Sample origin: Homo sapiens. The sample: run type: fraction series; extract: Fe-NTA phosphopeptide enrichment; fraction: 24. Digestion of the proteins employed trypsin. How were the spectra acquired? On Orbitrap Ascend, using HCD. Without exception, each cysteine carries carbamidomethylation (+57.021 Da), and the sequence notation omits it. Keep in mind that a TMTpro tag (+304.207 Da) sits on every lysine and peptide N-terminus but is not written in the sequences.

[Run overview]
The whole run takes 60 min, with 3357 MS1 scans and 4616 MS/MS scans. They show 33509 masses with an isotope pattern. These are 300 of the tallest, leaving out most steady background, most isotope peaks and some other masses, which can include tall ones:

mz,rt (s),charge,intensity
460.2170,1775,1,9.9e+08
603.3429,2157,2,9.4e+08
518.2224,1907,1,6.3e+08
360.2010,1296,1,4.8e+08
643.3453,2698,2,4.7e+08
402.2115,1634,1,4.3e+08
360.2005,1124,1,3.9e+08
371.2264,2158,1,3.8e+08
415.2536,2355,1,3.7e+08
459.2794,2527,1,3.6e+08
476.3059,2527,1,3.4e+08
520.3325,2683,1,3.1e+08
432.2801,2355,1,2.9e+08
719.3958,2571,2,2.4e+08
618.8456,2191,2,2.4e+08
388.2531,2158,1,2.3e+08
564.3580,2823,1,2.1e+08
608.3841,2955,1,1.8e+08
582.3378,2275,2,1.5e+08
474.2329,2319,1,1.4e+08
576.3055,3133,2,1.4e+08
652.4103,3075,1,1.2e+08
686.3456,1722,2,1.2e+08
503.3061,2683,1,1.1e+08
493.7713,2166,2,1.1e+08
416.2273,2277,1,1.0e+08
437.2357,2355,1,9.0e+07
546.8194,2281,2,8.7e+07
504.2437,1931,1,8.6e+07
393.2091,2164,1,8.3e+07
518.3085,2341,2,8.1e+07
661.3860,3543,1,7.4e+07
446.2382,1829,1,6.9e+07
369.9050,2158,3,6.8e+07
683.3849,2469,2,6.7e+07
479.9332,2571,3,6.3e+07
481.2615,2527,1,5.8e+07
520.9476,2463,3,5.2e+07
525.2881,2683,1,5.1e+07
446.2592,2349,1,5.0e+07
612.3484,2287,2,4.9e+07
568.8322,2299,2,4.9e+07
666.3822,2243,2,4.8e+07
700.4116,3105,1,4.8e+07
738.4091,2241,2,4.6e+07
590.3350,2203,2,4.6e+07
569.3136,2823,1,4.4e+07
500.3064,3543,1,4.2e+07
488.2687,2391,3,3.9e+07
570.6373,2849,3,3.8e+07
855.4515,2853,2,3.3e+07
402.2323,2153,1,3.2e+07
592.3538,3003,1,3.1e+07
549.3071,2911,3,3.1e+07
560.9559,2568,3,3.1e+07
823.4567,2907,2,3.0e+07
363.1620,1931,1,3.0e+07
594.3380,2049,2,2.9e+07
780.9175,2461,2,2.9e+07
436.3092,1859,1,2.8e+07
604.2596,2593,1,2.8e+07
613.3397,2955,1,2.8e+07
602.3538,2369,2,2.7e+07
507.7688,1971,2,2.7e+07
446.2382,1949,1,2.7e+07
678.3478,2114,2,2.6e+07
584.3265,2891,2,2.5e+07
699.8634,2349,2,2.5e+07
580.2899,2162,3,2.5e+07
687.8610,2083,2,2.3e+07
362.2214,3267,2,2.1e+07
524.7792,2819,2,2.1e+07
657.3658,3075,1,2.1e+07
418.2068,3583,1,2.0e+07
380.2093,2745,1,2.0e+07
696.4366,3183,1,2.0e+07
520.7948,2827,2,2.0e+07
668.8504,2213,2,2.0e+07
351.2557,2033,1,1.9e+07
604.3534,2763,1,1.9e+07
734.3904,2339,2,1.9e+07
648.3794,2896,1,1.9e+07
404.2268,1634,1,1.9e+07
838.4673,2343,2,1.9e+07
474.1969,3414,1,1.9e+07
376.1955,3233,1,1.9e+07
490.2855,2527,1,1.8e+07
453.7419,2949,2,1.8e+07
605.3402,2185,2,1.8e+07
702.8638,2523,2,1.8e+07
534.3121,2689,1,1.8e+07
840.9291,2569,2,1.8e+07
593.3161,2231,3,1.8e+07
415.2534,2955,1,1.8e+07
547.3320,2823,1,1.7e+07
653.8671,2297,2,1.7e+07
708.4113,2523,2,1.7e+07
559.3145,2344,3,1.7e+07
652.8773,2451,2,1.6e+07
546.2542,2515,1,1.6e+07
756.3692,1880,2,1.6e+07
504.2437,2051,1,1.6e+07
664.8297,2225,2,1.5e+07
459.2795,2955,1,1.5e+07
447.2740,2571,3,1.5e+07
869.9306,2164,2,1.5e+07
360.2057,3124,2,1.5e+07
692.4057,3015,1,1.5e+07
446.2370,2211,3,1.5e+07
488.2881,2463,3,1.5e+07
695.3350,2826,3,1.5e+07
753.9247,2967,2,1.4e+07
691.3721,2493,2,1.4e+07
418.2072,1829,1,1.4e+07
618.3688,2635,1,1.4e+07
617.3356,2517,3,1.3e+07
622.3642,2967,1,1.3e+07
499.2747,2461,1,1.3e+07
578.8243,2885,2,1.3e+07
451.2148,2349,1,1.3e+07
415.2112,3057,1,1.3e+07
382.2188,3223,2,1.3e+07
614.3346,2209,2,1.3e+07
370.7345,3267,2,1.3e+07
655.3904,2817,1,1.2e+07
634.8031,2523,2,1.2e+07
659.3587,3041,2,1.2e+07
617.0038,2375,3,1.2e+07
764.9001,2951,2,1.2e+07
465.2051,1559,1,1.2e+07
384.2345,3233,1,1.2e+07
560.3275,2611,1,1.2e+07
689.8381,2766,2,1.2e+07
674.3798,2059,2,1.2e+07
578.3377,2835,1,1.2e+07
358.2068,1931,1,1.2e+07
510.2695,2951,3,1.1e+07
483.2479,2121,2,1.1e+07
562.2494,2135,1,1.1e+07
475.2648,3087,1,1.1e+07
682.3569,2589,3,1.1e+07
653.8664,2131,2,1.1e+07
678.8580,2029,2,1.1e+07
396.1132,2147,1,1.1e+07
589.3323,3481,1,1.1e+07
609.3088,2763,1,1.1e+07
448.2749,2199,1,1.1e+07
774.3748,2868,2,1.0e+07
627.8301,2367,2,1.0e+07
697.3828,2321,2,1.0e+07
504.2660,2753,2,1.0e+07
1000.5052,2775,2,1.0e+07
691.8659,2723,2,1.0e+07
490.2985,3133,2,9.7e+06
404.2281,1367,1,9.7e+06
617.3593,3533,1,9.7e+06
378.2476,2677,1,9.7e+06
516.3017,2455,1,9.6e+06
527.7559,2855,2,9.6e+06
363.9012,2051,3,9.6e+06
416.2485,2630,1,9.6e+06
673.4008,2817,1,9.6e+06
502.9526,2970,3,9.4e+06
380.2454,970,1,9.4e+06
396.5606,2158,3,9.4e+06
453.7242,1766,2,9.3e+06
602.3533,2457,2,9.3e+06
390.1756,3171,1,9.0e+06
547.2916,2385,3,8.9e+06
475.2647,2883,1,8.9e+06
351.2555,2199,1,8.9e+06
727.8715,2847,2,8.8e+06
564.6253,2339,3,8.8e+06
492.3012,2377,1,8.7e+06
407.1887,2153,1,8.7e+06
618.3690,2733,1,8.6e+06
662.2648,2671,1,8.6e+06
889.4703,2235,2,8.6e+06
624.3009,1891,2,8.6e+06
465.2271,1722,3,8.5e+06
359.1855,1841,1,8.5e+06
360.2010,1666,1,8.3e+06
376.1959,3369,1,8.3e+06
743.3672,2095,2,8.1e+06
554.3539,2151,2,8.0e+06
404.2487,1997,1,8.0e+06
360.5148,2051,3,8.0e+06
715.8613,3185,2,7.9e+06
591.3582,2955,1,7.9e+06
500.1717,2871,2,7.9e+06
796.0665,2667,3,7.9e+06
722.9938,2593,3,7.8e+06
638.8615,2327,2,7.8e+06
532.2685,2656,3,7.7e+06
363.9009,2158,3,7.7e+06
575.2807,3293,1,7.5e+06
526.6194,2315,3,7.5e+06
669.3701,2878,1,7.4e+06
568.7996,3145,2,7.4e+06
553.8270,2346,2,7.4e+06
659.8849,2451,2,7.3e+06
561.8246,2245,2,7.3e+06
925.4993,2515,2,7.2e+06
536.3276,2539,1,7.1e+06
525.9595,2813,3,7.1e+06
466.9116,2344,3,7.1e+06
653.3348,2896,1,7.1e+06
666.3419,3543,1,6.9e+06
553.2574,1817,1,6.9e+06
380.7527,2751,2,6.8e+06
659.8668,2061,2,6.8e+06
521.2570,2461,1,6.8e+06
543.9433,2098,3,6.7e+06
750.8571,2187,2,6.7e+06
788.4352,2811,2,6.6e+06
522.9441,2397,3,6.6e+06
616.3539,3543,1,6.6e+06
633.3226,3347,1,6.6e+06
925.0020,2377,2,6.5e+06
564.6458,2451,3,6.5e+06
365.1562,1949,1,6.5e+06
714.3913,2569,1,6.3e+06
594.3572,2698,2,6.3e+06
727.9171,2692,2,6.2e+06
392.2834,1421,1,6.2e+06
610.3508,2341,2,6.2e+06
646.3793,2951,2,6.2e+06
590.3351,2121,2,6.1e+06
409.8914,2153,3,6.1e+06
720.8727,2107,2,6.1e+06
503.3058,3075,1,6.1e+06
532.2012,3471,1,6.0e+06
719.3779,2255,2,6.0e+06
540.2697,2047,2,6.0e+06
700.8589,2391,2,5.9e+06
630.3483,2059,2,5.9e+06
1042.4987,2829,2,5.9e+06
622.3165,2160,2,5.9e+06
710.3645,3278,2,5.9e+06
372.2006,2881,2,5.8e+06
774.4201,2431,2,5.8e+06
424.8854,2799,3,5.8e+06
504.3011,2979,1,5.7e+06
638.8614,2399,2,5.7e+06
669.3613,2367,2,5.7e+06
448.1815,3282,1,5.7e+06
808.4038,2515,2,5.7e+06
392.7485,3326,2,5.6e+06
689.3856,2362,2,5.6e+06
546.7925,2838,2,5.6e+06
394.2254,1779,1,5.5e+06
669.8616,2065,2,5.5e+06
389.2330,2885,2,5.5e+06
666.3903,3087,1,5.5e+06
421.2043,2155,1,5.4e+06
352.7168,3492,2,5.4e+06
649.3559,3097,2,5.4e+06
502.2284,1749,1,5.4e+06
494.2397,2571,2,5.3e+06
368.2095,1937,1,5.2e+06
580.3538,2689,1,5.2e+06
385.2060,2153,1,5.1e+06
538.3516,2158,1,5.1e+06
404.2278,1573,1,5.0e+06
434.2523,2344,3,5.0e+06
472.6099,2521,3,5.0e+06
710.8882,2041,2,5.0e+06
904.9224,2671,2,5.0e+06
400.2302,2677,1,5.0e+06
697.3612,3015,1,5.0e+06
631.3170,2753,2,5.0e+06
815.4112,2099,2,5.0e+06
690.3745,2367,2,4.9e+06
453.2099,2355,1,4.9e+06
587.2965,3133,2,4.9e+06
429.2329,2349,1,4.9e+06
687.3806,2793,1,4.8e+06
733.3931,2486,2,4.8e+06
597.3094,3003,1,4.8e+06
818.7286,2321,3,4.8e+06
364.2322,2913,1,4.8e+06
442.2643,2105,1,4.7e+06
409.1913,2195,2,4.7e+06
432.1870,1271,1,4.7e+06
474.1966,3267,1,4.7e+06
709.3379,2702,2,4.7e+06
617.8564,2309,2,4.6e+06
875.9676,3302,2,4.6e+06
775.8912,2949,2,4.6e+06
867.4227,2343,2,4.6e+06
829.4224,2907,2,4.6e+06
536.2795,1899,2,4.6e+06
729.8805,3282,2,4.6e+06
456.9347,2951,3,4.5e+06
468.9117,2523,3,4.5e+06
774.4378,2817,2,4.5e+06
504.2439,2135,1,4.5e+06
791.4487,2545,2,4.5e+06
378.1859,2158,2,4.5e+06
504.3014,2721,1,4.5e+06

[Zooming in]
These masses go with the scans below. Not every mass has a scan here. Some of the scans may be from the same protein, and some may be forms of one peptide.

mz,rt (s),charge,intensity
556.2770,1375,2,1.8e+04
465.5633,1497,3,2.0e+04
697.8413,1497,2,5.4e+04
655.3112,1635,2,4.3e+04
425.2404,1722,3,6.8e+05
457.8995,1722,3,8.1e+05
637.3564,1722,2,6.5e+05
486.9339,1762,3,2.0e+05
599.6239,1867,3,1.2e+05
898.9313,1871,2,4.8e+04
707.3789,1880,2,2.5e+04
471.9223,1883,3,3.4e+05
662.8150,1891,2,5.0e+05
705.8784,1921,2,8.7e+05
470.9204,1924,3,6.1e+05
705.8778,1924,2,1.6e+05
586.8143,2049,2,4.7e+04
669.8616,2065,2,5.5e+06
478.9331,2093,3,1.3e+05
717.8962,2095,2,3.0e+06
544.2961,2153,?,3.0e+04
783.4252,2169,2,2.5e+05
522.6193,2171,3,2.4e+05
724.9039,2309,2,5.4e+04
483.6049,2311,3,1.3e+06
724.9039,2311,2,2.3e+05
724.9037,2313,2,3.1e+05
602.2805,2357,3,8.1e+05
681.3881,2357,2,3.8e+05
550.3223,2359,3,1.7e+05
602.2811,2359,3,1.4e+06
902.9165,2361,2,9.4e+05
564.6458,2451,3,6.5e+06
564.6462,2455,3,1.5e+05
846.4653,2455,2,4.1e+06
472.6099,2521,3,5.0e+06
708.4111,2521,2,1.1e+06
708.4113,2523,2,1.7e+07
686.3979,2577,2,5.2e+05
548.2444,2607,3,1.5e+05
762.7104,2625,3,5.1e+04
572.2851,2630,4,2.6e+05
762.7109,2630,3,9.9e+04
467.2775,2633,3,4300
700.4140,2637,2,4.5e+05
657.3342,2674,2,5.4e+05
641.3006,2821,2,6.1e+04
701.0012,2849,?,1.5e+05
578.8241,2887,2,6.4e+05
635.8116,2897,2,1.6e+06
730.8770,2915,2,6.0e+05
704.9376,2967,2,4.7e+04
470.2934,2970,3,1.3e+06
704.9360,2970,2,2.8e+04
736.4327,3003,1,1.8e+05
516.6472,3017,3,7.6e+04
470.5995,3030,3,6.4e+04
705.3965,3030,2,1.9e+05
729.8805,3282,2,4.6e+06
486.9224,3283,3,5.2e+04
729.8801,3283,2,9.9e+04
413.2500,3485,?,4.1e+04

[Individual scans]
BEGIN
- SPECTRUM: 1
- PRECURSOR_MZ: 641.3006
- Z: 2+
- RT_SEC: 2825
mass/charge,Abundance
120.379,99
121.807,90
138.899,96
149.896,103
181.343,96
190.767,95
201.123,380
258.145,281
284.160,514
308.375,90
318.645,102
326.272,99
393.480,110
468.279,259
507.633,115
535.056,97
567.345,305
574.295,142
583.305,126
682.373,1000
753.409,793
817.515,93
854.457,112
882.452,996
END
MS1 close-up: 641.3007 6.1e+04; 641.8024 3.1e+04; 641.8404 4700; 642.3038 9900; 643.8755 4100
Interpretation: YVDAETS(ph)L (95%)
Protein: Sodium bicarbonate cotransporter 3 (SLC4A7, Q9Y6M7)
Assignments: 468.279 b1, 567.345 b2, 682.373 b3, 753.409 b4, 882.452 b5, 201.123 y2-H3PO4, 854.457 a5

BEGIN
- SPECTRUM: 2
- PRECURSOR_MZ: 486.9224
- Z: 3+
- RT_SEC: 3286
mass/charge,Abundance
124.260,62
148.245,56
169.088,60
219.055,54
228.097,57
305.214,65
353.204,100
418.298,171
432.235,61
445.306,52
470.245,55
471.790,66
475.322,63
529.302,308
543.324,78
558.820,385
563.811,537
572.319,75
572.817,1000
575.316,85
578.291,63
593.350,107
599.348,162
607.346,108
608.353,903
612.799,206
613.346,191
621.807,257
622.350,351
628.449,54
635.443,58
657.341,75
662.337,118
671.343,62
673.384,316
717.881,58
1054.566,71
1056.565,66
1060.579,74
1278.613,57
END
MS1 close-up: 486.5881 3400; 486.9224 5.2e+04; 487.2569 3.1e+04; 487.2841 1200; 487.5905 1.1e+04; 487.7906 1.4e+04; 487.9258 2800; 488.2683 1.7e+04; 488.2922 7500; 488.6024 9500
Interpretation: LGS(ph)EIRDSVV (99%)
Protein: Semaphorin-4B (SEMA4B, Q9NPR2)
Assignments: 575.316 y5, 418.298 b1, 475.322 b2, 578.291 b7^2+, 621.807 b8^2+, 671.343 b9^2+, 673.384 b4-H3PO4, 471.790 b6-H3PO4^2+, 529.302 b7-H3PO4^2+, 572.817 b8-H3PO4^2+, 612.799 b8-H2O^2+, 622.350 b9-H3PO4^2+, 662.337 b9-H2O^2+, 305.214 cleaved tag

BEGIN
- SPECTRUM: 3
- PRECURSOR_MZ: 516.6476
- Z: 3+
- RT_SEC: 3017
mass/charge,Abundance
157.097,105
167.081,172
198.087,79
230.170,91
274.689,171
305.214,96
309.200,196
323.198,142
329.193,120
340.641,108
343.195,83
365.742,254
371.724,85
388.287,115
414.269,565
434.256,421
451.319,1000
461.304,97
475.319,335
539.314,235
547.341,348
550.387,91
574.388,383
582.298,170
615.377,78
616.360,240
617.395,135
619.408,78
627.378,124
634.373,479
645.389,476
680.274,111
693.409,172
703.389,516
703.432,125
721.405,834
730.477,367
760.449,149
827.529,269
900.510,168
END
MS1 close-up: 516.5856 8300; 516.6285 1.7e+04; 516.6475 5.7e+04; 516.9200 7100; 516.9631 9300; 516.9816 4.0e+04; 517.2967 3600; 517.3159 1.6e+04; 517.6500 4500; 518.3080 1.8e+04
Interpretation: ELSSPIS(-h2o)PK (90%)
Protein: Microtubule-associated protein 1A (MAP1A, P78559)
Assignments: 451.319 y1, 274.689 y2^2+, 617.395 y3, 309.200 y3^2+, 730.477 y4, 365.742 y4^2+, 827.529 y5, 414.269 y5^2+, 434.256 b1, 547.341 b2, 634.373 b3, 721.405 b4, 616.360 b3-H2O, 703.389 b4-H2O, 693.409 a4, 167.081 S(-h2o)P internal, 305.214 cleaved tag

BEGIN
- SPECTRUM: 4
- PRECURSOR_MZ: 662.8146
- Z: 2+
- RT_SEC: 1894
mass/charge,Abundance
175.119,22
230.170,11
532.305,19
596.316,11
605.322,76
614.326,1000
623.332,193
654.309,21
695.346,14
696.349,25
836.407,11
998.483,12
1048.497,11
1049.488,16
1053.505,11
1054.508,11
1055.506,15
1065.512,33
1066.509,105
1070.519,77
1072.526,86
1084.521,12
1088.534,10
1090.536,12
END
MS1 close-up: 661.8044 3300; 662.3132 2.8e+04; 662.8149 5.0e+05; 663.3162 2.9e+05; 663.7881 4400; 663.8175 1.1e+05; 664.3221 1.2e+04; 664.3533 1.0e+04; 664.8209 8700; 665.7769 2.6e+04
Interpretation: S(ph)ASFSQGTR (55%); or SAS(ph)FSQGTR (35%)
Too few site-determining ions to place the modification firmly.
Protein: GRB2-associated-binding protein 2 (GAB2, Q9UQC2)
Assignments (first sequence): 175.119 y1, 695.346 y6, 532.305 b3-H3PO4, 654.309 parent-NH3^2+

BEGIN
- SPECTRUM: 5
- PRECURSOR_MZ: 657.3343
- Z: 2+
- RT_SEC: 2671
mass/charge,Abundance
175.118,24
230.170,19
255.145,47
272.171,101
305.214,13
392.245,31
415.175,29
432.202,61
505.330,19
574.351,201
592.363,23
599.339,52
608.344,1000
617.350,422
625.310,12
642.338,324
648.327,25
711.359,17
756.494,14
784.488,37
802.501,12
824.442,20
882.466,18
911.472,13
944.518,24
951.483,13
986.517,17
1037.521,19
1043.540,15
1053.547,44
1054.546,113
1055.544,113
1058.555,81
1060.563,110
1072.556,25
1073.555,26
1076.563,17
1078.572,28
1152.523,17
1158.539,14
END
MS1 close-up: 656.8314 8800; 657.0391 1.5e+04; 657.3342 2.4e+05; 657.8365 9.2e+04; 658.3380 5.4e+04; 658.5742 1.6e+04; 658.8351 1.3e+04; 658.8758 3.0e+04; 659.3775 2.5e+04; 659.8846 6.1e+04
Interpretation: SLS(ph)PICPR (99%)
Protein: Mitochondria-eating protein (SPATA18, Q8TC71)
Assignments: 175.118 y1, 272.171 y2, 432.202 y3, 642.338 y5, 392.245 b1, 505.330 b2, 882.466 b5, 255.145 y2-NH3, 415.175 y3-NH3, 625.310 y5-NH3, 711.359 y6-H3PO4, 824.442 y7-H3PO4, 574.351 b3-H3PO4, 784.488 b5-H3PO4, 944.518 b6-H3PO4, 608.344 parent-H3PO4^2+, 648.327 parent-H2O^2+, 305.214 cleaved tag

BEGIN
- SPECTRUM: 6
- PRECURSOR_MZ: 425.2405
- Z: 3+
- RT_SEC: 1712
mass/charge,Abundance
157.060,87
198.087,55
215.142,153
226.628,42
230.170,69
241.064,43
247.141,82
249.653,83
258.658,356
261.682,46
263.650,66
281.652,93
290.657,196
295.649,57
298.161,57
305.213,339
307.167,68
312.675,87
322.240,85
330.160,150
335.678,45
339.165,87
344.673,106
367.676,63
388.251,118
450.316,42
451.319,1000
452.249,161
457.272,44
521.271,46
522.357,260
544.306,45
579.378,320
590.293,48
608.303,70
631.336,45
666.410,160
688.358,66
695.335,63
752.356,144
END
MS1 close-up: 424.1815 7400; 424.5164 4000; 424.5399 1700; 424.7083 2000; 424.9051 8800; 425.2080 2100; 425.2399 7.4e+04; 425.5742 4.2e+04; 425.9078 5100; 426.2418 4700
Interpretation: M(ox)S(-h2o)SSGAK (50%); or M(ox)SS(-h2o)SGAK (35%)
Too few site-determining ions to place the modification firmly.
Protein: 2',3'-cyclic-nucleotide 3'-phosphodiesterase (CNP, P09543)
Assignments (first sequence): 451.319 y1, 522.357 y2, 261.682 y2^2+, 579.378 y3, 666.410 y4, 452.249 b1, 521.271 b2, 608.303 b3, 695.335 b4, 752.356 b5, 457.272 b2-CH4SO, 544.306 b3-CH4SO, 590.293 b3-H2O, 631.336 b4-CH4SO, 688.358 b5-CH4SO, 157.060 S(-h2o)S internal, 305.213 cleaved tag

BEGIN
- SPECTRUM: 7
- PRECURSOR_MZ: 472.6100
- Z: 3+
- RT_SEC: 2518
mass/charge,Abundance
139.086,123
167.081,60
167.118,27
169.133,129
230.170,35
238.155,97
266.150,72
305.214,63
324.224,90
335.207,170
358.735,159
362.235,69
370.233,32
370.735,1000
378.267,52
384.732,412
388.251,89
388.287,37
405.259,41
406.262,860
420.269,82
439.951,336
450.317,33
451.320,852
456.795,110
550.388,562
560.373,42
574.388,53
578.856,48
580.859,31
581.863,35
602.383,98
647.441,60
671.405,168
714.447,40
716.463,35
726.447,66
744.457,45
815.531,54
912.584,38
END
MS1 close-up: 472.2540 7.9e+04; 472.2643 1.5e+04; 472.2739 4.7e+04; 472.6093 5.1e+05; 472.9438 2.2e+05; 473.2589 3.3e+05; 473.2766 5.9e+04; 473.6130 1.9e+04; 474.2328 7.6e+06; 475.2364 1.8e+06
Interpretation: TPVS(ph)PVK (99%)
Protein: Ribosomal protein S6 kinase beta-1 (RPS6KB1, P23443) (or a close relative)
Assignments: 451.320 y1, 550.388 y2, 647.441 y3, 324.224 y3^2+, 406.262 b1, 602.383 b3, 716.463 y4-H3PO4, 358.735 y4-H3PO4^2+, 815.531 y5-H3PO4, 912.584 y6-H3PO4, 456.795 y6-H3PO4^2+, 671.405 b4-H3PO4, 378.267 a1, 574.388 a3, 439.951 parent-H3PO4^3+, 305.214 cleaved tag

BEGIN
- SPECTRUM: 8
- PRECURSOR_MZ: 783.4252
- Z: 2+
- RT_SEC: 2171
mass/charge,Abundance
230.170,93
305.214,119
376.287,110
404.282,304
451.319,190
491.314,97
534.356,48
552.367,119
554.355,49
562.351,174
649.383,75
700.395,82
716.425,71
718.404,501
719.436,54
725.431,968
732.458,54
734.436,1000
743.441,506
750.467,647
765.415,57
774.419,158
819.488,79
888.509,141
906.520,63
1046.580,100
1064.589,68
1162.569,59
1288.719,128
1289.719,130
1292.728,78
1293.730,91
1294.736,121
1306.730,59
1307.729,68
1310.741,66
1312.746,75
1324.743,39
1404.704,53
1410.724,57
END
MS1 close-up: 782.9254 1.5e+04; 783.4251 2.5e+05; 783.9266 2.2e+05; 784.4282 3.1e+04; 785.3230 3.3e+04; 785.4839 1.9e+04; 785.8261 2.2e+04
Interpretation: VSASS(ph)PTTK (99%)
Protein: PHD finger protein 20 (PHF20, Q9BVI0)
Assignments: 451.319 y1, 552.367 y2, 750.467 y4, 1162.569 y8, 404.282 b1, 491.314 b2, 562.351 b3, 649.383 b4, 732.458 y4-H2O, 819.488 y5-H3PO4, 906.520 y6-H3PO4, 1064.589 y8-H3PO4, 718.404 b5-H3PO4, 376.287 a1, 534.356 a3, 734.436 parent-H3PO4^2+, 774.419 parent-H2O^2+, 305.214 cleaved tag

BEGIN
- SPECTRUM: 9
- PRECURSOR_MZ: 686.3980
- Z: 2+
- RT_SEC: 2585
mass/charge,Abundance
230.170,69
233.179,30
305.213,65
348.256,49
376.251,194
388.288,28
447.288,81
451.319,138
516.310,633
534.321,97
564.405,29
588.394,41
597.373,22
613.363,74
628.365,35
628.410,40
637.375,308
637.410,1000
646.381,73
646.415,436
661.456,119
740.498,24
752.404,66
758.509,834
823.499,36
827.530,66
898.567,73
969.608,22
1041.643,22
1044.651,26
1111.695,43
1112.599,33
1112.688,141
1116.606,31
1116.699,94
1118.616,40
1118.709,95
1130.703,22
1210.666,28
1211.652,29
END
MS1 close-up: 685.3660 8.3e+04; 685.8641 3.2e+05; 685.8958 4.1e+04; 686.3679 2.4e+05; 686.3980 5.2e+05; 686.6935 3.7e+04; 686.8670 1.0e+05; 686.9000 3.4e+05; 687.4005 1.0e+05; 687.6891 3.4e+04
Interpretation: AAS(ph)PPLK (99%)
Protein: E3 ubiquitin-protein ligase DTX3L (DTX3L, Q8TDB6)
Assignments: 451.319 y1, 564.405 y2, 661.456 y3, 758.509 y4, 376.251 b1, 447.288 b2, 740.498 y4-H2O, 827.530 y5-H3PO4, 898.567 y6-H3PO4, 516.310 b3-H3PO4, 613.363 b4-H3PO4, 823.499 b6-H3PO4, 348.256 a1, 637.410 parent-H3PO4^2+, 305.213 cleaved tag

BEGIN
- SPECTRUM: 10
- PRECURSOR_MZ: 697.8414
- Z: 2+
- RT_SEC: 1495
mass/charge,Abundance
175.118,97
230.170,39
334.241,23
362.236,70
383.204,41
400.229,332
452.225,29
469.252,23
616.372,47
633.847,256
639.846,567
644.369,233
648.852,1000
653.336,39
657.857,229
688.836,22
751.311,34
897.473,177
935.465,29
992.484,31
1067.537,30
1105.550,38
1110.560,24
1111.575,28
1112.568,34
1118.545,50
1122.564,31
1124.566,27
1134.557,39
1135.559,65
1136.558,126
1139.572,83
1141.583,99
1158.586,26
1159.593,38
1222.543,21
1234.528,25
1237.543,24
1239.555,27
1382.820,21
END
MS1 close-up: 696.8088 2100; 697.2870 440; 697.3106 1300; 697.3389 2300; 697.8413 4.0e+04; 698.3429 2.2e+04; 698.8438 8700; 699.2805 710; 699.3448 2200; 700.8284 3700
Interpretation: GPGQPSS(ph)PQR (95%)
Protein: CD2 antigen cytoplasmic tail-binding protein 2 (CD2BP2, O95400)
Assignments: 175.118 y1, 400.229 y3, 751.311 y6, 362.236 b1, 644.369 b4, 383.204 y3-NH3, 469.252 y4-H3PO4, 653.336 y6-H3PO4, 935.465 y9-H3PO4, 897.473 b7-H3PO4, 334.241 a1, 616.372 a4, 648.852 parent-H3PO4^2+, 688.836 parent-H2O^2+

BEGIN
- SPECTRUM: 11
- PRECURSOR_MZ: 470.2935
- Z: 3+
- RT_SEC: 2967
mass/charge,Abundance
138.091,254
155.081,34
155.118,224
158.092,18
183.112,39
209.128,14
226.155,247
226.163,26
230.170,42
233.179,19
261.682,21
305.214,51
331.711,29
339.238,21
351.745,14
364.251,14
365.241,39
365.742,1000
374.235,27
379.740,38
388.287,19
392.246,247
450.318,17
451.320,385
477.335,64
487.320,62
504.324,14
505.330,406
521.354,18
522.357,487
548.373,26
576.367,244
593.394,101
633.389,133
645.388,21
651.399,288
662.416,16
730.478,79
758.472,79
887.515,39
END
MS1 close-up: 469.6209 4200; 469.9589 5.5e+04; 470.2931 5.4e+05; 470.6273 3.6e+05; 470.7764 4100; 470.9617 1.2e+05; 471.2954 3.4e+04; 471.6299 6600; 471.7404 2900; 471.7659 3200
Interpretation: SLAS(-h2o)IEAK (90%)
Protein: Protein ITPRID2 (ITPRID2, P28290)
Assignments: 451.320 y1, 226.163 y1^2+, 522.357 y2, 261.682 y2^2+, 651.399 y3, 392.246 b1, 505.330 b2, 576.367 b3, 645.388 b4, 758.472 b5, 887.515 b6, 633.389 y3-H2O, 374.235 y4-NH3^2+, 487.320 b2-H2O, 364.251 a1, 477.335 a2, 548.373 a3, 730.478 a5, 155.118 S(-h2o)I-CO internal, 183.112 S(-h2o)I internal, 305.214 cleaved tag

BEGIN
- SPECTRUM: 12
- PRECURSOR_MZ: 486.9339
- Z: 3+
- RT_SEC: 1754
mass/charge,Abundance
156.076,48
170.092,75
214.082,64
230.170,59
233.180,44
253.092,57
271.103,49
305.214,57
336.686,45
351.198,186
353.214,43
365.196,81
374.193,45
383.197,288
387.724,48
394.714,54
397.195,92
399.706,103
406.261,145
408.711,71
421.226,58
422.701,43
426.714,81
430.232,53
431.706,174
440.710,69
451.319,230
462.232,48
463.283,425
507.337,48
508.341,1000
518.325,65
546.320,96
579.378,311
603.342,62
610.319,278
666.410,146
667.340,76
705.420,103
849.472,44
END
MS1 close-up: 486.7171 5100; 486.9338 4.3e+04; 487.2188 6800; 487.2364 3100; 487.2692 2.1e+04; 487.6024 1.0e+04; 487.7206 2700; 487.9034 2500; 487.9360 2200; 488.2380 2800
Interpretation: TGM(ox)GS(-h2o)GSAGK (70%); or TGM(ox)GSGS(-h2o)AGK (10%); or another sequence or form (20%)
Too few site-determining ions to place the modification firmly.
Protein: C2 domain-containing protein 5 (C2CD5, Q86YS7), if the peptide is right
Assignments (first sequence): 451.319 y1, 508.341 y2, 579.378 y3, 666.410 y4, 849.472 y7, 406.261 b1, 463.283 b2, 610.319 b3, 667.340 b4, 705.420 y5-H2O, 353.214 y5-H2O^2+, 387.724 y6-H2O^2+, 546.320 b3-CH4SO, 603.342 b4-CH4SO, 214.082 S(-h2o)GS internal, 271.103 GS(-h2o)GS internal, 305.214 cleaved tag

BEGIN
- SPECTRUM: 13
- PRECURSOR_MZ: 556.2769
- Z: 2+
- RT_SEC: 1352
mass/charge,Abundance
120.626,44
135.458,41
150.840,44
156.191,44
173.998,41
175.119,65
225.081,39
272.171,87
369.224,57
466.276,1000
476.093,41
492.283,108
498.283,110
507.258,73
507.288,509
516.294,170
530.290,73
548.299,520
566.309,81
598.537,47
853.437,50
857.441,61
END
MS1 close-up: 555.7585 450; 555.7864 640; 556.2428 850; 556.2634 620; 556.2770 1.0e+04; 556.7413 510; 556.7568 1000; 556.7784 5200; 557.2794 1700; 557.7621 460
Interpretation: SSS(ph)PPPR (80%); or S(ph)SSPPPR (10%); or SS(ph)SPPPR (5%)
Too few site-determining ions to place the modification firmly.
Protein: Thyroid hormone receptor-associated protein 3 (THRAP3, Q9Y2W1)
Assignments (first sequence): 175.119 y1, 272.171 y2, 369.224 y3, 466.276 y4, 548.299 b3-H3PO4, 507.288 parent-H3PO4^2+

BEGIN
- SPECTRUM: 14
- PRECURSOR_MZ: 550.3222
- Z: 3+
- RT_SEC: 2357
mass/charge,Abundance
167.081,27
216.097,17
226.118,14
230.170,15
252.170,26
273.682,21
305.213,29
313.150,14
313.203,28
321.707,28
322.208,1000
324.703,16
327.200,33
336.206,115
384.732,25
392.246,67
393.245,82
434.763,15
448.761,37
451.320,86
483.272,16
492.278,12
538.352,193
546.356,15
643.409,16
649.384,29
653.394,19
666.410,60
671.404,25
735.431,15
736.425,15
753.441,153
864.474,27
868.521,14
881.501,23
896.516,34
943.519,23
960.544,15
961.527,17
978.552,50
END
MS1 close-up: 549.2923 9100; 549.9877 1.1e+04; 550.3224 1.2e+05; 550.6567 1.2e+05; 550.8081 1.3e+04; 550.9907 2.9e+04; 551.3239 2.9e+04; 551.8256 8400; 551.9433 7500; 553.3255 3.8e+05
Interpretation: SLS(-h2o)PPQSQSK (85%); or another sequence or form (15%)
Protein: BAR/IMD domain-containing adapter protein 2 (BAIAP2, Q9UQB8)
Assignments: 451.320 y1, 538.352 y2, 666.410 y3, 753.441 y4, 881.501 y5, 978.552 y6, 392.246 b1, 671.404 b4, 896.516 b6, 649.384 y3-NH3, 324.703 y3-H2O^2+, 735.431 y4-H2O, 864.474 y5-NH3, 960.544 y6-H2O, 961.527 y6-NH3, 653.394 b4-H2O, 546.356 a3, 643.409 a4, 868.521 a6, 313.150 PQS internal, 305.213 cleaved tag

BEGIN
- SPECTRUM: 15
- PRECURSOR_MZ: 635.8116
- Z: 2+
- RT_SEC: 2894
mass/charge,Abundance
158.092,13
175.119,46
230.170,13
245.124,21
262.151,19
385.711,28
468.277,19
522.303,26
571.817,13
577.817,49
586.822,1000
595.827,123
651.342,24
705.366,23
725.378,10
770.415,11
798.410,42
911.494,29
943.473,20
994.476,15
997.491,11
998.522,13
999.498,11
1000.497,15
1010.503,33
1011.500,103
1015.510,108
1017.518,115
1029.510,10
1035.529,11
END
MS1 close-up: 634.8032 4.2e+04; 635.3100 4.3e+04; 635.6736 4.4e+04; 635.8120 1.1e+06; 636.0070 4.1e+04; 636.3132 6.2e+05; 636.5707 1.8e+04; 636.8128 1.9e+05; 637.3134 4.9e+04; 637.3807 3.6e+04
Interpretation: YGGS(ph)FLSR (99%)
Protein: IQ motif and SEC7 domain-containing protein 2 (IQSEC2, Q5JU85)
Assignments: 175.119 y1, 262.151 y2, 522.303 y4, 468.277 b1, 158.092 y1-NH3, 245.124 y2-NH3, 705.366 y7-H3PO4, 651.342 b4-H3PO4, 798.410 b5-H3PO4, 911.494 b6-H3PO4, 998.522 b7-H3PO4, 586.822 parent-H3PO4^2+

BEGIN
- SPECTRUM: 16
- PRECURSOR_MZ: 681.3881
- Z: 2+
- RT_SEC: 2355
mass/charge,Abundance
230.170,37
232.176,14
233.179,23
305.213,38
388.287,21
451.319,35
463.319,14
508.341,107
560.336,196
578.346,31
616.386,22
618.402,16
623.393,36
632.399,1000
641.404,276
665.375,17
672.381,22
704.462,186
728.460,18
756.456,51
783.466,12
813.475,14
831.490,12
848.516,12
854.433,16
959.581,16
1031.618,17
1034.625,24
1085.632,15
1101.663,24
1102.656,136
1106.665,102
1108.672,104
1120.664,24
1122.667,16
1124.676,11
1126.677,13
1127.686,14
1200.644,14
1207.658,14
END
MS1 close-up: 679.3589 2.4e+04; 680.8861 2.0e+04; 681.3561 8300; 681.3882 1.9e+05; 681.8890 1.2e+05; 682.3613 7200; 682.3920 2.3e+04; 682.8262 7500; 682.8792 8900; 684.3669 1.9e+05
Interpretation: no confident match

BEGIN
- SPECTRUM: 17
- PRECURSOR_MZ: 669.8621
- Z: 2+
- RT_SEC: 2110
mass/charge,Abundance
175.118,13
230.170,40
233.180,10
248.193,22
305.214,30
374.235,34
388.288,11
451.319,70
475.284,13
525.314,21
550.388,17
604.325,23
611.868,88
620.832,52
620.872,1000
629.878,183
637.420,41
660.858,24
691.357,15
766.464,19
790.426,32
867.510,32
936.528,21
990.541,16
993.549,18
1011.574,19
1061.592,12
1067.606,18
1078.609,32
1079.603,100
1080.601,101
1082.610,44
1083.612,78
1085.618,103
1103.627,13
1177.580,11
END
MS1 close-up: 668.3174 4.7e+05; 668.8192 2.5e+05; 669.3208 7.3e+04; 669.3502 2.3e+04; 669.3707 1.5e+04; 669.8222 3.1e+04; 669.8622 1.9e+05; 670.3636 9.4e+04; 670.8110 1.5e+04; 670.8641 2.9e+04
Interpretation: none found

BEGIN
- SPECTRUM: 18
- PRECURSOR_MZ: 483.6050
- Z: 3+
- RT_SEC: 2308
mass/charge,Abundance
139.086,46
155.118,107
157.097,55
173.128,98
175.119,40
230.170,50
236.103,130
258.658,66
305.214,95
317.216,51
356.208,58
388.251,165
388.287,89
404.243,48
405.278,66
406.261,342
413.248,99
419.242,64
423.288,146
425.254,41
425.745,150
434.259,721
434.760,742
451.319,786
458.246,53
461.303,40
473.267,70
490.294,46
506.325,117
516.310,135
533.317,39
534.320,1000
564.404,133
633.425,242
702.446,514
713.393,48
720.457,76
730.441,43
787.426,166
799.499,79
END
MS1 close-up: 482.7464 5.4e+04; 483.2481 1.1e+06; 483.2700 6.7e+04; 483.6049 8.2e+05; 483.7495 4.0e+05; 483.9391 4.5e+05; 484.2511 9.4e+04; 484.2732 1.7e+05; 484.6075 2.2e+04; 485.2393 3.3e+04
Interpretation: TQPSS(ph)LK (95%)
Protein: Sprouty-related, EVH1 domain-containing protein 1 (SPRED1, Q7Z699)
Assignments: 451.319 y1, 564.404 y2, 458.246 y5^2+, 406.261 b1, 534.320 b2, 633.425 y3-H3PO4, 713.393 y3-H2O, 317.216 y3-H3PO4^2+, 720.457 y4-H3PO4, 516.310 b2-H2O, 787.426 b5-H3PO4, 506.325 a2, 305.214 cleaved tag

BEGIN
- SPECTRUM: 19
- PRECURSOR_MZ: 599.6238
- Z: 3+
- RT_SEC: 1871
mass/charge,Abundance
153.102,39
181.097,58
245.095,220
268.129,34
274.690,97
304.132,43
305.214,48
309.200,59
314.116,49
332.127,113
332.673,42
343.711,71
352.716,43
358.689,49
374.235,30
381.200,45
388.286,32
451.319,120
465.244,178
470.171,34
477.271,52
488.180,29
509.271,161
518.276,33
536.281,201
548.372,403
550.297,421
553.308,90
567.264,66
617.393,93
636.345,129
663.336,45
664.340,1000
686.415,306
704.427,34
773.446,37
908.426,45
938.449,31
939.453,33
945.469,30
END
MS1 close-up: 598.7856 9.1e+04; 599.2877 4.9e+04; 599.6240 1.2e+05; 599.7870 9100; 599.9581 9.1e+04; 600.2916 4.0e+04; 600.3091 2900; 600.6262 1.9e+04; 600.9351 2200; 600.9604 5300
Interpretation: CAQPM(ox)SSS(ph)PK (98%)
Protein: Actin-binding LIM protein 1 (ABLIM1, O14639)
Assignments: 451.319 y1, 548.372 y2, 274.690 y2^2+, 567.264 y7^2+, 465.244 b1, 536.281 b2, 664.340 b3, 908.426 b5, 617.393 y3-H3PO4, 309.200 y3-H3PO4^2+, 704.427 y4-H3PO4, 352.716 y4-H3PO4^2+, 518.276 b2-H2O, 636.345 a3, 245.095 PM(ox) internal, 314.116 PM(ox)S-H2O internal, 332.127 PM(ox)S internal, 305.214 cleaved tag

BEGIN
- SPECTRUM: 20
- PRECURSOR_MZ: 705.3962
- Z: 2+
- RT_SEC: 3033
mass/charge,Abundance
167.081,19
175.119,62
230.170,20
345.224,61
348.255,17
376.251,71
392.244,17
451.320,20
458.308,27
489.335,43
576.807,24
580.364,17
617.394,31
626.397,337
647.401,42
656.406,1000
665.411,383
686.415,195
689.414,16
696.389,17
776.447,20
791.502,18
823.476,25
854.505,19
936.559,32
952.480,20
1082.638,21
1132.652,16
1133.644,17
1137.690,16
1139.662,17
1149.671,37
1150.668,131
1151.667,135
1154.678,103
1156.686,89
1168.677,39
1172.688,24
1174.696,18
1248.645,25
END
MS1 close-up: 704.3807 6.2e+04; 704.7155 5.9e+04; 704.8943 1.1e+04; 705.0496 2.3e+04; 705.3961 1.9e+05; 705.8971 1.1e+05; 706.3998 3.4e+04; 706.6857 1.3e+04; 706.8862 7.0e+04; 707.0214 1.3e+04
Interpretation: ALQS(ph)PALGLR (99%)
Protein: Ras GTPase-activating-like protein IQGAP1 (IQGAP1, P46940)
Assignments: 175.119 y1, 345.224 y3, 458.308 y4, 626.397 y6, 376.251 b1, 489.335 b2, 617.394 b3, 952.480 b6, 823.476 y8-H3PO4, 936.559 y9-H3PO4, 686.415 b4-H3PO4, 854.505 b6-H3PO4, 1137.690 b9-H3PO4, 348.255 a1, 656.406 parent-H3PO4^2+, 696.389 parent-H2O^2+

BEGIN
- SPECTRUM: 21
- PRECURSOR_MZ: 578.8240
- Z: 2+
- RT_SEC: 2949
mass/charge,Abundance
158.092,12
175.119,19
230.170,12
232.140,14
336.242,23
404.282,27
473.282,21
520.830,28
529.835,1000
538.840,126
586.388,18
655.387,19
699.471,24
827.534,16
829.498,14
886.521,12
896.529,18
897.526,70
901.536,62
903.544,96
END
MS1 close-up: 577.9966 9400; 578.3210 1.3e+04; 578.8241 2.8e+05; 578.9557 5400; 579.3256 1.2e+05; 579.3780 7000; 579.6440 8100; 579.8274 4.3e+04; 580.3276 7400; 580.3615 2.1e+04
Interpretation: VLS(ph)LQGR (99%)
Protein: Ubiquitin carboxyl-terminal hydrolase MINDY-1 (MINDY1, Q8N5J2)
Assignments: 175.119 y1, 232.140 y2, 473.282 y4, 404.282 b1, 158.092 y1-NH3, 655.387 y6-H3PO4, 586.388 b3-H3PO4, 699.471 b4-H3PO4, 827.534 b5-H3PO4, 529.835 parent-H3PO4^2+

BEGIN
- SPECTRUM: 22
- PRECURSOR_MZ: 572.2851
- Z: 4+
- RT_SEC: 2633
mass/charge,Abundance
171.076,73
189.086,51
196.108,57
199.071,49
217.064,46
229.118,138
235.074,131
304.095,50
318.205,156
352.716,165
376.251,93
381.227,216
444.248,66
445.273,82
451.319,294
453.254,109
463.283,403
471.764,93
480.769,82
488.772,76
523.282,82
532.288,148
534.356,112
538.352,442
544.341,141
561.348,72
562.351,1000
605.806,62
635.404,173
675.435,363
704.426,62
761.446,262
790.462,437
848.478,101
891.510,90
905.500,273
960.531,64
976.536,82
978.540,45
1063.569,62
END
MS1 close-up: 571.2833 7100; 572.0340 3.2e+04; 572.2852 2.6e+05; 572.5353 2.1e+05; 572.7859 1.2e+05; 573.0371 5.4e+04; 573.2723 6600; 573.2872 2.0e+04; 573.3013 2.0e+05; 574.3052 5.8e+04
Interpretation: ASVLDTSM(ox)SAGSGS(ph)PSK (99%)
Protein: LIM and calponin homology domains-containing protein 1 (LIMCH1, Q9UPQ0)
Assignments: 451.319 y1, 538.352 y2, 635.404 y3, 318.205 y3^2+, 376.251 b1, 463.283 b2, 562.351 b3, 675.435 b4, 790.462 b5, 891.510 b6, 978.540 b7, 704.426 y4-H3PO4, 352.716 y4-H3PO4^2+, 761.446 y5-H3PO4, 381.227 y5-H3PO4^2+, 848.478 y6-H3PO4, 905.500 y7-H3PO4, 453.254 y7-H3PO4^2+, 976.536 y8-H3PO4, 488.772 y8-H3PO4^2+, 1063.569 y9-H3PO4, 532.288 y9-H3PO4^2+, 605.806 y10-H3PO4^2+, 445.273 b2-H2O, 544.341 b3-H2O, 960.531 b7-H2O, 534.356 a3, 171.076 TS-H2O internal, 189.086 TS internal, 217.064 SM(ox)-H2O internal, 229.118 LD internal, 235.074 SM(ox) internal

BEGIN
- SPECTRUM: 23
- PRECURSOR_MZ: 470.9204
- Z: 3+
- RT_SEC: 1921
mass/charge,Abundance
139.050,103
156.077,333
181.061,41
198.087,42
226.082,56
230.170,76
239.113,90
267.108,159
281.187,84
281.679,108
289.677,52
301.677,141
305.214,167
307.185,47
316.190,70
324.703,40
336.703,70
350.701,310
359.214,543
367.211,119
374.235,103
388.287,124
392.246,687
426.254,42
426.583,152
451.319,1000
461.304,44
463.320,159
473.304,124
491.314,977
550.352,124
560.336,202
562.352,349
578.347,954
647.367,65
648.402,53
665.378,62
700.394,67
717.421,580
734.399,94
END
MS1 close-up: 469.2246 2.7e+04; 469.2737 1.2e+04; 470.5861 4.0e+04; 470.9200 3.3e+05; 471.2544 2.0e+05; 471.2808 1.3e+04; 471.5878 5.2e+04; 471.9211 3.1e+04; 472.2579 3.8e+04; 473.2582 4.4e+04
Interpretation: SVSSS(ph)QK (98%)
Protein: MAP/microtubule affinity-regulating kinase 3 (MARK3, P27448)
Assignments: 451.319 y1, 392.246 b1, 491.314 b2, 578.347 b3, 665.378 b4, 562.352 y2-NH3, 281.679 y2-NH3^2+, 648.402 y3-H3PO4, 324.703 y3-H3PO4^2+, 473.304 b2-H2O, 560.336 b3-H2O, 647.367 b4-H2O, 734.399 b5-H3PO4, 463.320 a2, 550.352 a3, 305.214 cleaved tag

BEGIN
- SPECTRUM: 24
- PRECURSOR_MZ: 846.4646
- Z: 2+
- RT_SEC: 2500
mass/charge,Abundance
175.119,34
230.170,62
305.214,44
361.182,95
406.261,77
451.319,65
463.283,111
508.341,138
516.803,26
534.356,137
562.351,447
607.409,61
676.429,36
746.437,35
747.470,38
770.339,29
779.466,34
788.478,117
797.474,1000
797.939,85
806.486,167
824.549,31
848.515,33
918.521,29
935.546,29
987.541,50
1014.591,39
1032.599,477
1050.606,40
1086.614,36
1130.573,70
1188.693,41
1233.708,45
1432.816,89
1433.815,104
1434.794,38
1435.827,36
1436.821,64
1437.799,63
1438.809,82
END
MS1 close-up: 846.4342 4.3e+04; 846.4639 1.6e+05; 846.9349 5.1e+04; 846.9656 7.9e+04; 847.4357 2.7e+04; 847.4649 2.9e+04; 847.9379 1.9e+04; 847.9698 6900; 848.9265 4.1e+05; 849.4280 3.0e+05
Interpretation: TGVPSTAS(ph)VGK (99%)
Protein: Protein ITPRID2 (ITPRID2, P28290)
Assignments: 451.319 y1, 508.341 y2, 607.409 y3, 1130.573 y8, 406.261 b1, 463.283 b2, 562.351 b3, 746.437 b5, 918.521 b7, 676.429 y4-H3PO4, 747.470 y5-H3PO4, 848.515 y6-H3PO4, 935.546 y7-H3PO4, 1032.599 y8-H3PO4, 516.803 y8-H3PO4^2+, 1188.693 y10-H3PO4, 987.541 b8-H3PO4, 1086.614 b9-H3PO4, 534.356 a3, 797.474 parent-H3PO4^2+, 305.214 cleaved tag

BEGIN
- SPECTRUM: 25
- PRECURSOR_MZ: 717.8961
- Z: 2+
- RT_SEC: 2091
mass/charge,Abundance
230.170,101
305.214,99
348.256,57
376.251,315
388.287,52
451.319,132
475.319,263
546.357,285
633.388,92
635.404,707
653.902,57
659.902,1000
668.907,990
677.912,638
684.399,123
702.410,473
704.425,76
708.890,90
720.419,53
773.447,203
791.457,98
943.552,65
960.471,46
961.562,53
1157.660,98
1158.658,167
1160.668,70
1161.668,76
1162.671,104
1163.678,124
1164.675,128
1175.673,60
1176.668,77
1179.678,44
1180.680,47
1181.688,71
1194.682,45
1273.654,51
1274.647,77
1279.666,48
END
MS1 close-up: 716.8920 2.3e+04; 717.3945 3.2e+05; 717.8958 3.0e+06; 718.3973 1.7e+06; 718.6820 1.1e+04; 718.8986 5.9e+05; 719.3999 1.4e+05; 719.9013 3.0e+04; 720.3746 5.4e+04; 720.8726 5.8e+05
Interpretation: AVASS(ph)PSK (95%)
Protein: Myristoylated alanine-rich C-kinase substrate (MARCKS, P29966)
Assignments: 451.319 y1, 635.404 y3, 960.471 y6, 376.251 b1, 475.319 b2, 546.357 b3, 633.388 b4, 704.425 y4-H3PO4, 791.457 y5-H3PO4, 961.562 y7-H3PO4, 702.410 b5-H3PO4, 348.256 a1, 668.907 parent-H3PO4^2+, 708.890 parent-H2O^2+, 305.214 cleaved tag

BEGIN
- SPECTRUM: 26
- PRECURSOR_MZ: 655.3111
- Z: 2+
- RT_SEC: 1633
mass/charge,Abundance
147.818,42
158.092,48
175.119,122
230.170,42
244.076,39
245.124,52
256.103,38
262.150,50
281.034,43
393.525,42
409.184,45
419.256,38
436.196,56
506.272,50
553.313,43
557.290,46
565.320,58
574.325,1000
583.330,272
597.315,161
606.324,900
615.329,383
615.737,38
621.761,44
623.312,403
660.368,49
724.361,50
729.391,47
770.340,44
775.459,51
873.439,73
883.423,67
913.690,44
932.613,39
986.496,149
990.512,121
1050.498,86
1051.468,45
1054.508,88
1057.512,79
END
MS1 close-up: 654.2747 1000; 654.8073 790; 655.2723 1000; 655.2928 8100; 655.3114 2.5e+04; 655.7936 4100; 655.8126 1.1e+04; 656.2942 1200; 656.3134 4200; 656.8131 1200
Interpretation: NS(ph)TTIM(ox)SR (98%)
Protein: PABIR family member 2 (PABIR2, Q7Z309)
Assignments: 175.119 y1, 262.150 y2, 409.184 y3, 623.312 y5, 724.361 y6, 419.256 b1, 158.092 y1-NH3, 245.124 y2-NH3, 660.368 y6-CH4SO, 770.340 b4-H2O, 883.423 b5-H2O, 606.324 parent-H3PO4^2+

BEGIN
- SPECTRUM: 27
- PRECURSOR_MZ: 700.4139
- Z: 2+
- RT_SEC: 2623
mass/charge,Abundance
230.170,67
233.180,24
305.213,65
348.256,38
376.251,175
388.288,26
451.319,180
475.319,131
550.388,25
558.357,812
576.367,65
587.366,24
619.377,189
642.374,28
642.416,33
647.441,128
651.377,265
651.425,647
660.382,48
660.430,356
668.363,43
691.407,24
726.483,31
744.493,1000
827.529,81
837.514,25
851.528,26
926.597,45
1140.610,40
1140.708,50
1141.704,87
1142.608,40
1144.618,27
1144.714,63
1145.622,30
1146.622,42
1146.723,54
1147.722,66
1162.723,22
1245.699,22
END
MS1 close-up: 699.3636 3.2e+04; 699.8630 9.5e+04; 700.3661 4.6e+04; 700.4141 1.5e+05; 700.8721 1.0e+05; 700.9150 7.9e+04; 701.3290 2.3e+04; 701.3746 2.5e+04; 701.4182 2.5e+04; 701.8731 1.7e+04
Interpretation: AVT(ph)PPVK (99%)
Protein: Centrosome-associated protein 350 (CEP350, Q5VT06)
Assignments: 451.319 y1, 550.388 y2, 647.441 y3, 744.493 y4, 376.251 b1, 475.319 b2, 726.483 y4-H2O, 827.529 y5-H3PO4, 926.597 y6-H3PO4, 558.357 b3-H3PO4, 851.528 b6-H3PO4, 348.256 a1, 651.425 parent-H3PO4^2+, 691.407 parent-H2O^2+, 305.213 cleaved tag

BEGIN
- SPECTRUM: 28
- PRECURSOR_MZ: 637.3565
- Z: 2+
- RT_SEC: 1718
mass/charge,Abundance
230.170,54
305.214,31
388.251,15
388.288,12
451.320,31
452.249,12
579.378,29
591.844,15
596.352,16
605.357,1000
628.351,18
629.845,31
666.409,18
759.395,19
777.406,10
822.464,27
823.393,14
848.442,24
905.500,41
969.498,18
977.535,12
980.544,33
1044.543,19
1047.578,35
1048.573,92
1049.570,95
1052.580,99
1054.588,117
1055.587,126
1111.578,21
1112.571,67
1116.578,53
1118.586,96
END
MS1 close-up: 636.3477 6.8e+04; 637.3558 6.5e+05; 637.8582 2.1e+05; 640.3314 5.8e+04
Interpretation: M(ox)S(-h2o)SSGAK (20%); or M(ox)SS(-h2o)SGAK (20%); or another sequence or form (60%)
Too few site-determining ions to place the modification firmly.
Protein: 2',3'-cyclic-nucleotide 3'-phosphodiesterase (CNP, P09543), if the peptide is right
Assignments (first sequence): 451.320 y1, 579.378 y3, 666.409 y4, 822.464 y6, 452.249 b1, 823.393 b6, 759.395 b6-CH4SO, 605.357 parent-CH4SO^2+, 628.351 parent-H2O^2+, 305.214 cleaved tag

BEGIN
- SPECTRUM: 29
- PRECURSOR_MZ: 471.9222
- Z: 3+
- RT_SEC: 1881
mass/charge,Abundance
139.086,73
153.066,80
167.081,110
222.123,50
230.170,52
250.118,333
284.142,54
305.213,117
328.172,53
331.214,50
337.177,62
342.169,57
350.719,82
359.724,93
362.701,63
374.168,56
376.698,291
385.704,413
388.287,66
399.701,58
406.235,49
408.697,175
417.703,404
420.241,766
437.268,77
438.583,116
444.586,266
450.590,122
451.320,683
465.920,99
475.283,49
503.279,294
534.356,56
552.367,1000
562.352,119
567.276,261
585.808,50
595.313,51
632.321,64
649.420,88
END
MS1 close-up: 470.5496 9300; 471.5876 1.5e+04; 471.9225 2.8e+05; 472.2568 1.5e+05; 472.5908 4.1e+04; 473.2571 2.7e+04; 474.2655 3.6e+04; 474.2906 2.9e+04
Interpretation: DM(ox)ES(-h2o)PTK (85%); or another sequence or form (15%)
Protein: Microtubule-associated protein 4 (MAP4, P27816)
Assignments: 451.320 y1, 552.367 y2, 649.420 y3, 359.724 y4^2+, 420.241 b1, 567.276 b2, 534.356 y2-H2O, 350.719 y4-H2O^2+, 503.279 b2-CH4SO, 632.321 b3-CH4SO, 450.590 parent-CH4SO^3+, 465.920 parent-H2O^3+, 139.086 S(-h2o)P-CO internal, 167.081 S(-h2o)P internal, 305.213 cleaved tag

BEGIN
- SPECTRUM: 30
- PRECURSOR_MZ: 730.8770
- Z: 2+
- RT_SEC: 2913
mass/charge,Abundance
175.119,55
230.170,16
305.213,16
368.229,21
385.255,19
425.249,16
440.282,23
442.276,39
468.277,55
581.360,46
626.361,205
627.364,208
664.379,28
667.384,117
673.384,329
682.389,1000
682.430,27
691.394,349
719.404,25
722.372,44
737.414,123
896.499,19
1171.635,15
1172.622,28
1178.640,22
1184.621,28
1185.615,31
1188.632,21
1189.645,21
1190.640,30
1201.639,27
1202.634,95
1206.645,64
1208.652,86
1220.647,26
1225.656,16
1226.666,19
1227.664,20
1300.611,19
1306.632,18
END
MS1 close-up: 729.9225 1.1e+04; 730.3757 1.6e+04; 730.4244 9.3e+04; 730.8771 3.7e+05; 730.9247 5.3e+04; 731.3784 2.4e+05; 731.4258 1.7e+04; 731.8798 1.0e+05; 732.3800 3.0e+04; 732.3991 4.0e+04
Interpretation: YLSS(ph)PSGPLR (90%); or YLS(ph)SPSGPLR (10%)
Too few site-determining ions to place the modification firmly.
Protein: Microtubule organization protein AKNA (AKNA, Q7Z591)
Assignments (first sequence): 175.119 y1, 385.255 y3, 442.276 y4, 626.361 y6, 468.277 b1, 581.360 b2, 368.229 y3-NH3, 425.249 y4-NH3, 737.414 b4-H3PO4, 440.282 a1, 305.213 cleaved tag

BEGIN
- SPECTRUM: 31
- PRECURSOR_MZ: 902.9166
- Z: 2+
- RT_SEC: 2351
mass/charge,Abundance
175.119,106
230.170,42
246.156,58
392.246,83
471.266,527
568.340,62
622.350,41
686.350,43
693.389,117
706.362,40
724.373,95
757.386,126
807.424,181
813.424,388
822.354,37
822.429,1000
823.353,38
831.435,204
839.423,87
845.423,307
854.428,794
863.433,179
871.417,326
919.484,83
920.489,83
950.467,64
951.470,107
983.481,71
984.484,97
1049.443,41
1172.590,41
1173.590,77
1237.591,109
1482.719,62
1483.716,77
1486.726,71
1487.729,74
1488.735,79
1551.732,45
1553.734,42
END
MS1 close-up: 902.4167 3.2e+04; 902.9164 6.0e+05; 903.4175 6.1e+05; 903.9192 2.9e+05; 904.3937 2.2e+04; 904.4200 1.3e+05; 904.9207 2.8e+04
Interpretation: SM(ox)FAPEPSS(ph)PGAAR (90%); or SM(ox)FAPEPS(ph)SPGAAR (10%)
Too few site-determining ions to place the modification firmly.
Protein: GTP-binding protein 1 (GTPBP1, O00178)
Assignments (first sequence): 175.119 y1, 246.156 y2, 471.266 y5, 822.354 y8, 392.246 b1, 686.350 b3, 757.386 b4, 983.481 b6, 724.373 y8-H3PO4, 950.467 y10-H3PO4, 622.350 b3-CH4SO, 693.389 b4-CH4SO, 919.484 b6-CH4SO, 823.353 y8 isotope, 920.489 b6-CH4SO isotope

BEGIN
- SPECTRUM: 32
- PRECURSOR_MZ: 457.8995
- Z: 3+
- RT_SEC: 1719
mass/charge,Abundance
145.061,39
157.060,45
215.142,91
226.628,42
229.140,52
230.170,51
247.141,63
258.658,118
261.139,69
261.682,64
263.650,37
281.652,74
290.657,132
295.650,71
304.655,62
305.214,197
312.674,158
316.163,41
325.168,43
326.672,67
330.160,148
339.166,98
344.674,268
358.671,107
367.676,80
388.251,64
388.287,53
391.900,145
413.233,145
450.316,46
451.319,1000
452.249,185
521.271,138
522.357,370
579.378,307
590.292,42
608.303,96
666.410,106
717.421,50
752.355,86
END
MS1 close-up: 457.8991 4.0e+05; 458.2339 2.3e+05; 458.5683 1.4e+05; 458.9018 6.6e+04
Interpretation: M(ox)S(ph)SSGAK (80%); or M(ox)SS(ph)SGAK (15%)
Too few site-determining ions to place the modification firmly.
Protein: 2',3'-cyclic-nucleotide 3'-phosphodiesterase (CNP, P09543)
Assignments (first sequence): 451.319 y1, 522.357 y2, 261.682 y2^2+, 579.378 y3, 666.410 y4, 452.249 b1, 521.271 b2-H3PO4, 608.303 b3-H3PO4, 752.355 b5-H3PO4, 145.061 SG internal, 305.214 cleaved tag

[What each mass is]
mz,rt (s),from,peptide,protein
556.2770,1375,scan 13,SSS(ph)PPPR (site uncertain),THRAP3
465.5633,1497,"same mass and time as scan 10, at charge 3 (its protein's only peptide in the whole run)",GPGQPSS(ph)PQR,CD2BP2 (rests on one peptide)
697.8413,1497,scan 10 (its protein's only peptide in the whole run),GPGQPSS(ph)PQR,CD2BP2 (rests on one peptide)
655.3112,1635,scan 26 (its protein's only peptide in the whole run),NS(ph)TTIM(ox)SR,PABIR2 (rests on one peptide)
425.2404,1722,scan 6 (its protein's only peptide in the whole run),M(ox)S(-h2o)SSGAK (site uncertain),CNP (rests on one peptide)
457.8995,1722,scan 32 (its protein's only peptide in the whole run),M(ox)S(ph)SSGAK (site uncertain),CNP (rests on one peptide)
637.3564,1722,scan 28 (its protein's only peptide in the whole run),M(ox)S(-h2o)SSGAK (only a guess),"CNP, if the peptide is right (rests on one peptide)"
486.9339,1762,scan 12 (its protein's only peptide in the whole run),TGM(ox)GS(-h2o)GSAGK (uncertain),"C2CD5, if the peptide is right (rests on one peptide)"
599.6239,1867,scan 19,CAQPM(ox)SSS(ph)PK,ABLIM1
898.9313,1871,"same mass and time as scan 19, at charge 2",CAQPM(ox)SSS(ph)PK,ABLIM1
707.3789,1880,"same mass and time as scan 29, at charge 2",DM(ox)ES(-h2o)PTK,MAP4
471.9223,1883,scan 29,DM(ox)ES(-h2o)PTK,MAP4
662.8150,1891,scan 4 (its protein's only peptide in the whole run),S(ph)ASFSQGTR (site uncertain),GAB2 (rests on one peptide)
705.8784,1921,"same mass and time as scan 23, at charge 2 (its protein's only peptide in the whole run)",SVSSS(ph)QK,MARK3 (rests on one peptide)
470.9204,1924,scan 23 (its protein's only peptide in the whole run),SVSSS(ph)QK,MARK3 (rests on one peptide)
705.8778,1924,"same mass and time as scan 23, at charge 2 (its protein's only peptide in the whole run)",SVSSS(ph)QK,MARK3 (rests on one peptide)
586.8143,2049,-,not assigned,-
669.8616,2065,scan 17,not assigned,-
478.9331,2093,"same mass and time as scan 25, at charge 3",AVASS(ph)PSK,MARCKS
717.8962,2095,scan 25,AVASS(ph)PSK,MARCKS
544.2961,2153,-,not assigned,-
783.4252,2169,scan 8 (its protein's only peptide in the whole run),VSASS(ph)PTTK,PHF20 (rests on one peptide)
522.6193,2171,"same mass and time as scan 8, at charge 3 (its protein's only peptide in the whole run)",VSASS(ph)PTTK,PHF20 (rests on one peptide)
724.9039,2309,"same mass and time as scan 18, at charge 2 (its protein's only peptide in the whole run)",TQPSS(ph)LK,SPRED1 (rests on one peptide)
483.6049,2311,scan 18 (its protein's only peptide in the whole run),TQPSS(ph)LK,SPRED1 (rests on one peptide)
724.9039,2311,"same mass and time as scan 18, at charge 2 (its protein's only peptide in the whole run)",TQPSS(ph)LK,SPRED1 (rests on one peptide)
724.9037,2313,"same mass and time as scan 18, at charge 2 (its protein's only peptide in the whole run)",TQPSS(ph)LK,SPRED1 (rests on one peptide)
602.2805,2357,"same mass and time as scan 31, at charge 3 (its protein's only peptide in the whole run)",SM(ox)FAPEPSS(ph)PGAAR (site uncertain),GTPBP1 (rests on one peptide)
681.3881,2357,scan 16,not assigned,-
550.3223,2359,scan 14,SLS(-h2o)PPQSQSK,BAIAP2
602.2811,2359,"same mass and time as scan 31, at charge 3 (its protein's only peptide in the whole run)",SM(ox)FAPEPSS(ph)PGAAR (site uncertain),GTPBP1 (rests on one peptide)
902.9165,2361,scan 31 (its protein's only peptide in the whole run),SM(ox)FAPEPSS(ph)PGAAR (site uncertain),GTPBP1 (rests on one peptide)
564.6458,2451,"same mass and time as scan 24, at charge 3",TGVPSTAS(ph)VGK,ITPRID2
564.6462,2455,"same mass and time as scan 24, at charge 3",TGVPSTAS(ph)VGK,ITPRID2
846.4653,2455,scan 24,TGVPSTAS(ph)VGK,ITPRID2
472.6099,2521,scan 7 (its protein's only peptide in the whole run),TPVS(ph)PVK,RPS6KB1 (or a close relative) (rests on one peptide)
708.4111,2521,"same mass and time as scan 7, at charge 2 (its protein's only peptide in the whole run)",TPVS(ph)PVK,RPS6KB1 (or a close relative) (rests on one peptide)
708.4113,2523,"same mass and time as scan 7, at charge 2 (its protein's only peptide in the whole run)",TPVS(ph)PVK,RPS6KB1 (or a close relative) (rests on one peptide)
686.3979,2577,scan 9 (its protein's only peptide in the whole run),AAS(ph)PPLK,DTX3L (rests on one peptide)
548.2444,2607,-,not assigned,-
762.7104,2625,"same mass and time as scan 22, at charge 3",ASVLDTSM(ox)SAGSGS(ph)PSK,LIMCH1
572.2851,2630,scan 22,ASVLDTSM(ox)SAGSGS(ph)PSK,LIMCH1
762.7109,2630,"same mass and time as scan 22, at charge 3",ASVLDTSM(ox)SAGSGS(ph)PSK,LIMCH1
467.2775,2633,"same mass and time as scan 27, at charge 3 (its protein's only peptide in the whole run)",AVT(ph)PPVK,CEP350 (rests on one peptide)
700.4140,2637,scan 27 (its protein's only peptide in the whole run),AVT(ph)PPVK,CEP350 (rests on one peptide)
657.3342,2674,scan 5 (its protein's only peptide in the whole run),SLS(ph)PICPR,SPATA18 (rests on one peptide)
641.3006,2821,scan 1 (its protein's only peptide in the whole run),YVDAETS(ph)L,SLC4A7 (rests on one peptide)
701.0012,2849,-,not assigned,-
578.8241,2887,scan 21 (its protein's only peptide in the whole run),VLS(ph)LQGR,MINDY1 (rests on one peptide)
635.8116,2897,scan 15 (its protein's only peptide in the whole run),YGGS(ph)FLSR,IQSEC2 (rests on one peptide)
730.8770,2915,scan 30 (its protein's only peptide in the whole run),YLSS(ph)PSGPLR (site uncertain),AKNA (rests on one peptide)
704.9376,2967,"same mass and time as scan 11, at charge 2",SLAS(-h2o)IEAK,ITPRID2
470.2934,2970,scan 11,SLAS(-h2o)IEAK,ITPRID2
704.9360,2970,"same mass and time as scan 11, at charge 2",SLAS(-h2o)IEAK,ITPRID2
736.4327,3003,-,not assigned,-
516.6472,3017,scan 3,ELSSPIS(-h2o)PK,MAP1A
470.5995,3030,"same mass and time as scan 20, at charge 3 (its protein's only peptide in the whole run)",ALQS(ph)PALGLR,IQGAP1 (rests on one peptide)
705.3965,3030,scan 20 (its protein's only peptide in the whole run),ALQS(ph)PALGLR,IQGAP1 (rests on one peptide)
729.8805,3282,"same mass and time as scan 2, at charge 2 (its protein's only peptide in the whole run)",LGS(ph)EIRDSVV,SEMA4B (rests on one peptide)
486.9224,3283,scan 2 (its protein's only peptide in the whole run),LGS(ph)EIRDSVV,SEMA4B (rests on one peptide)
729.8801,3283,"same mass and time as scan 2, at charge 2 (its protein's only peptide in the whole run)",LGS(ph)EIRDSVV,SEMA4B (rests on one peptide)
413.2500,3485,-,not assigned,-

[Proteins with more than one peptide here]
- Scans 11 and 24: 2 peptides of Protein ITPRID2 (ITPRID2, P28290). These scans cover residues 665-672 and 1127-1137 of its 1259 residues.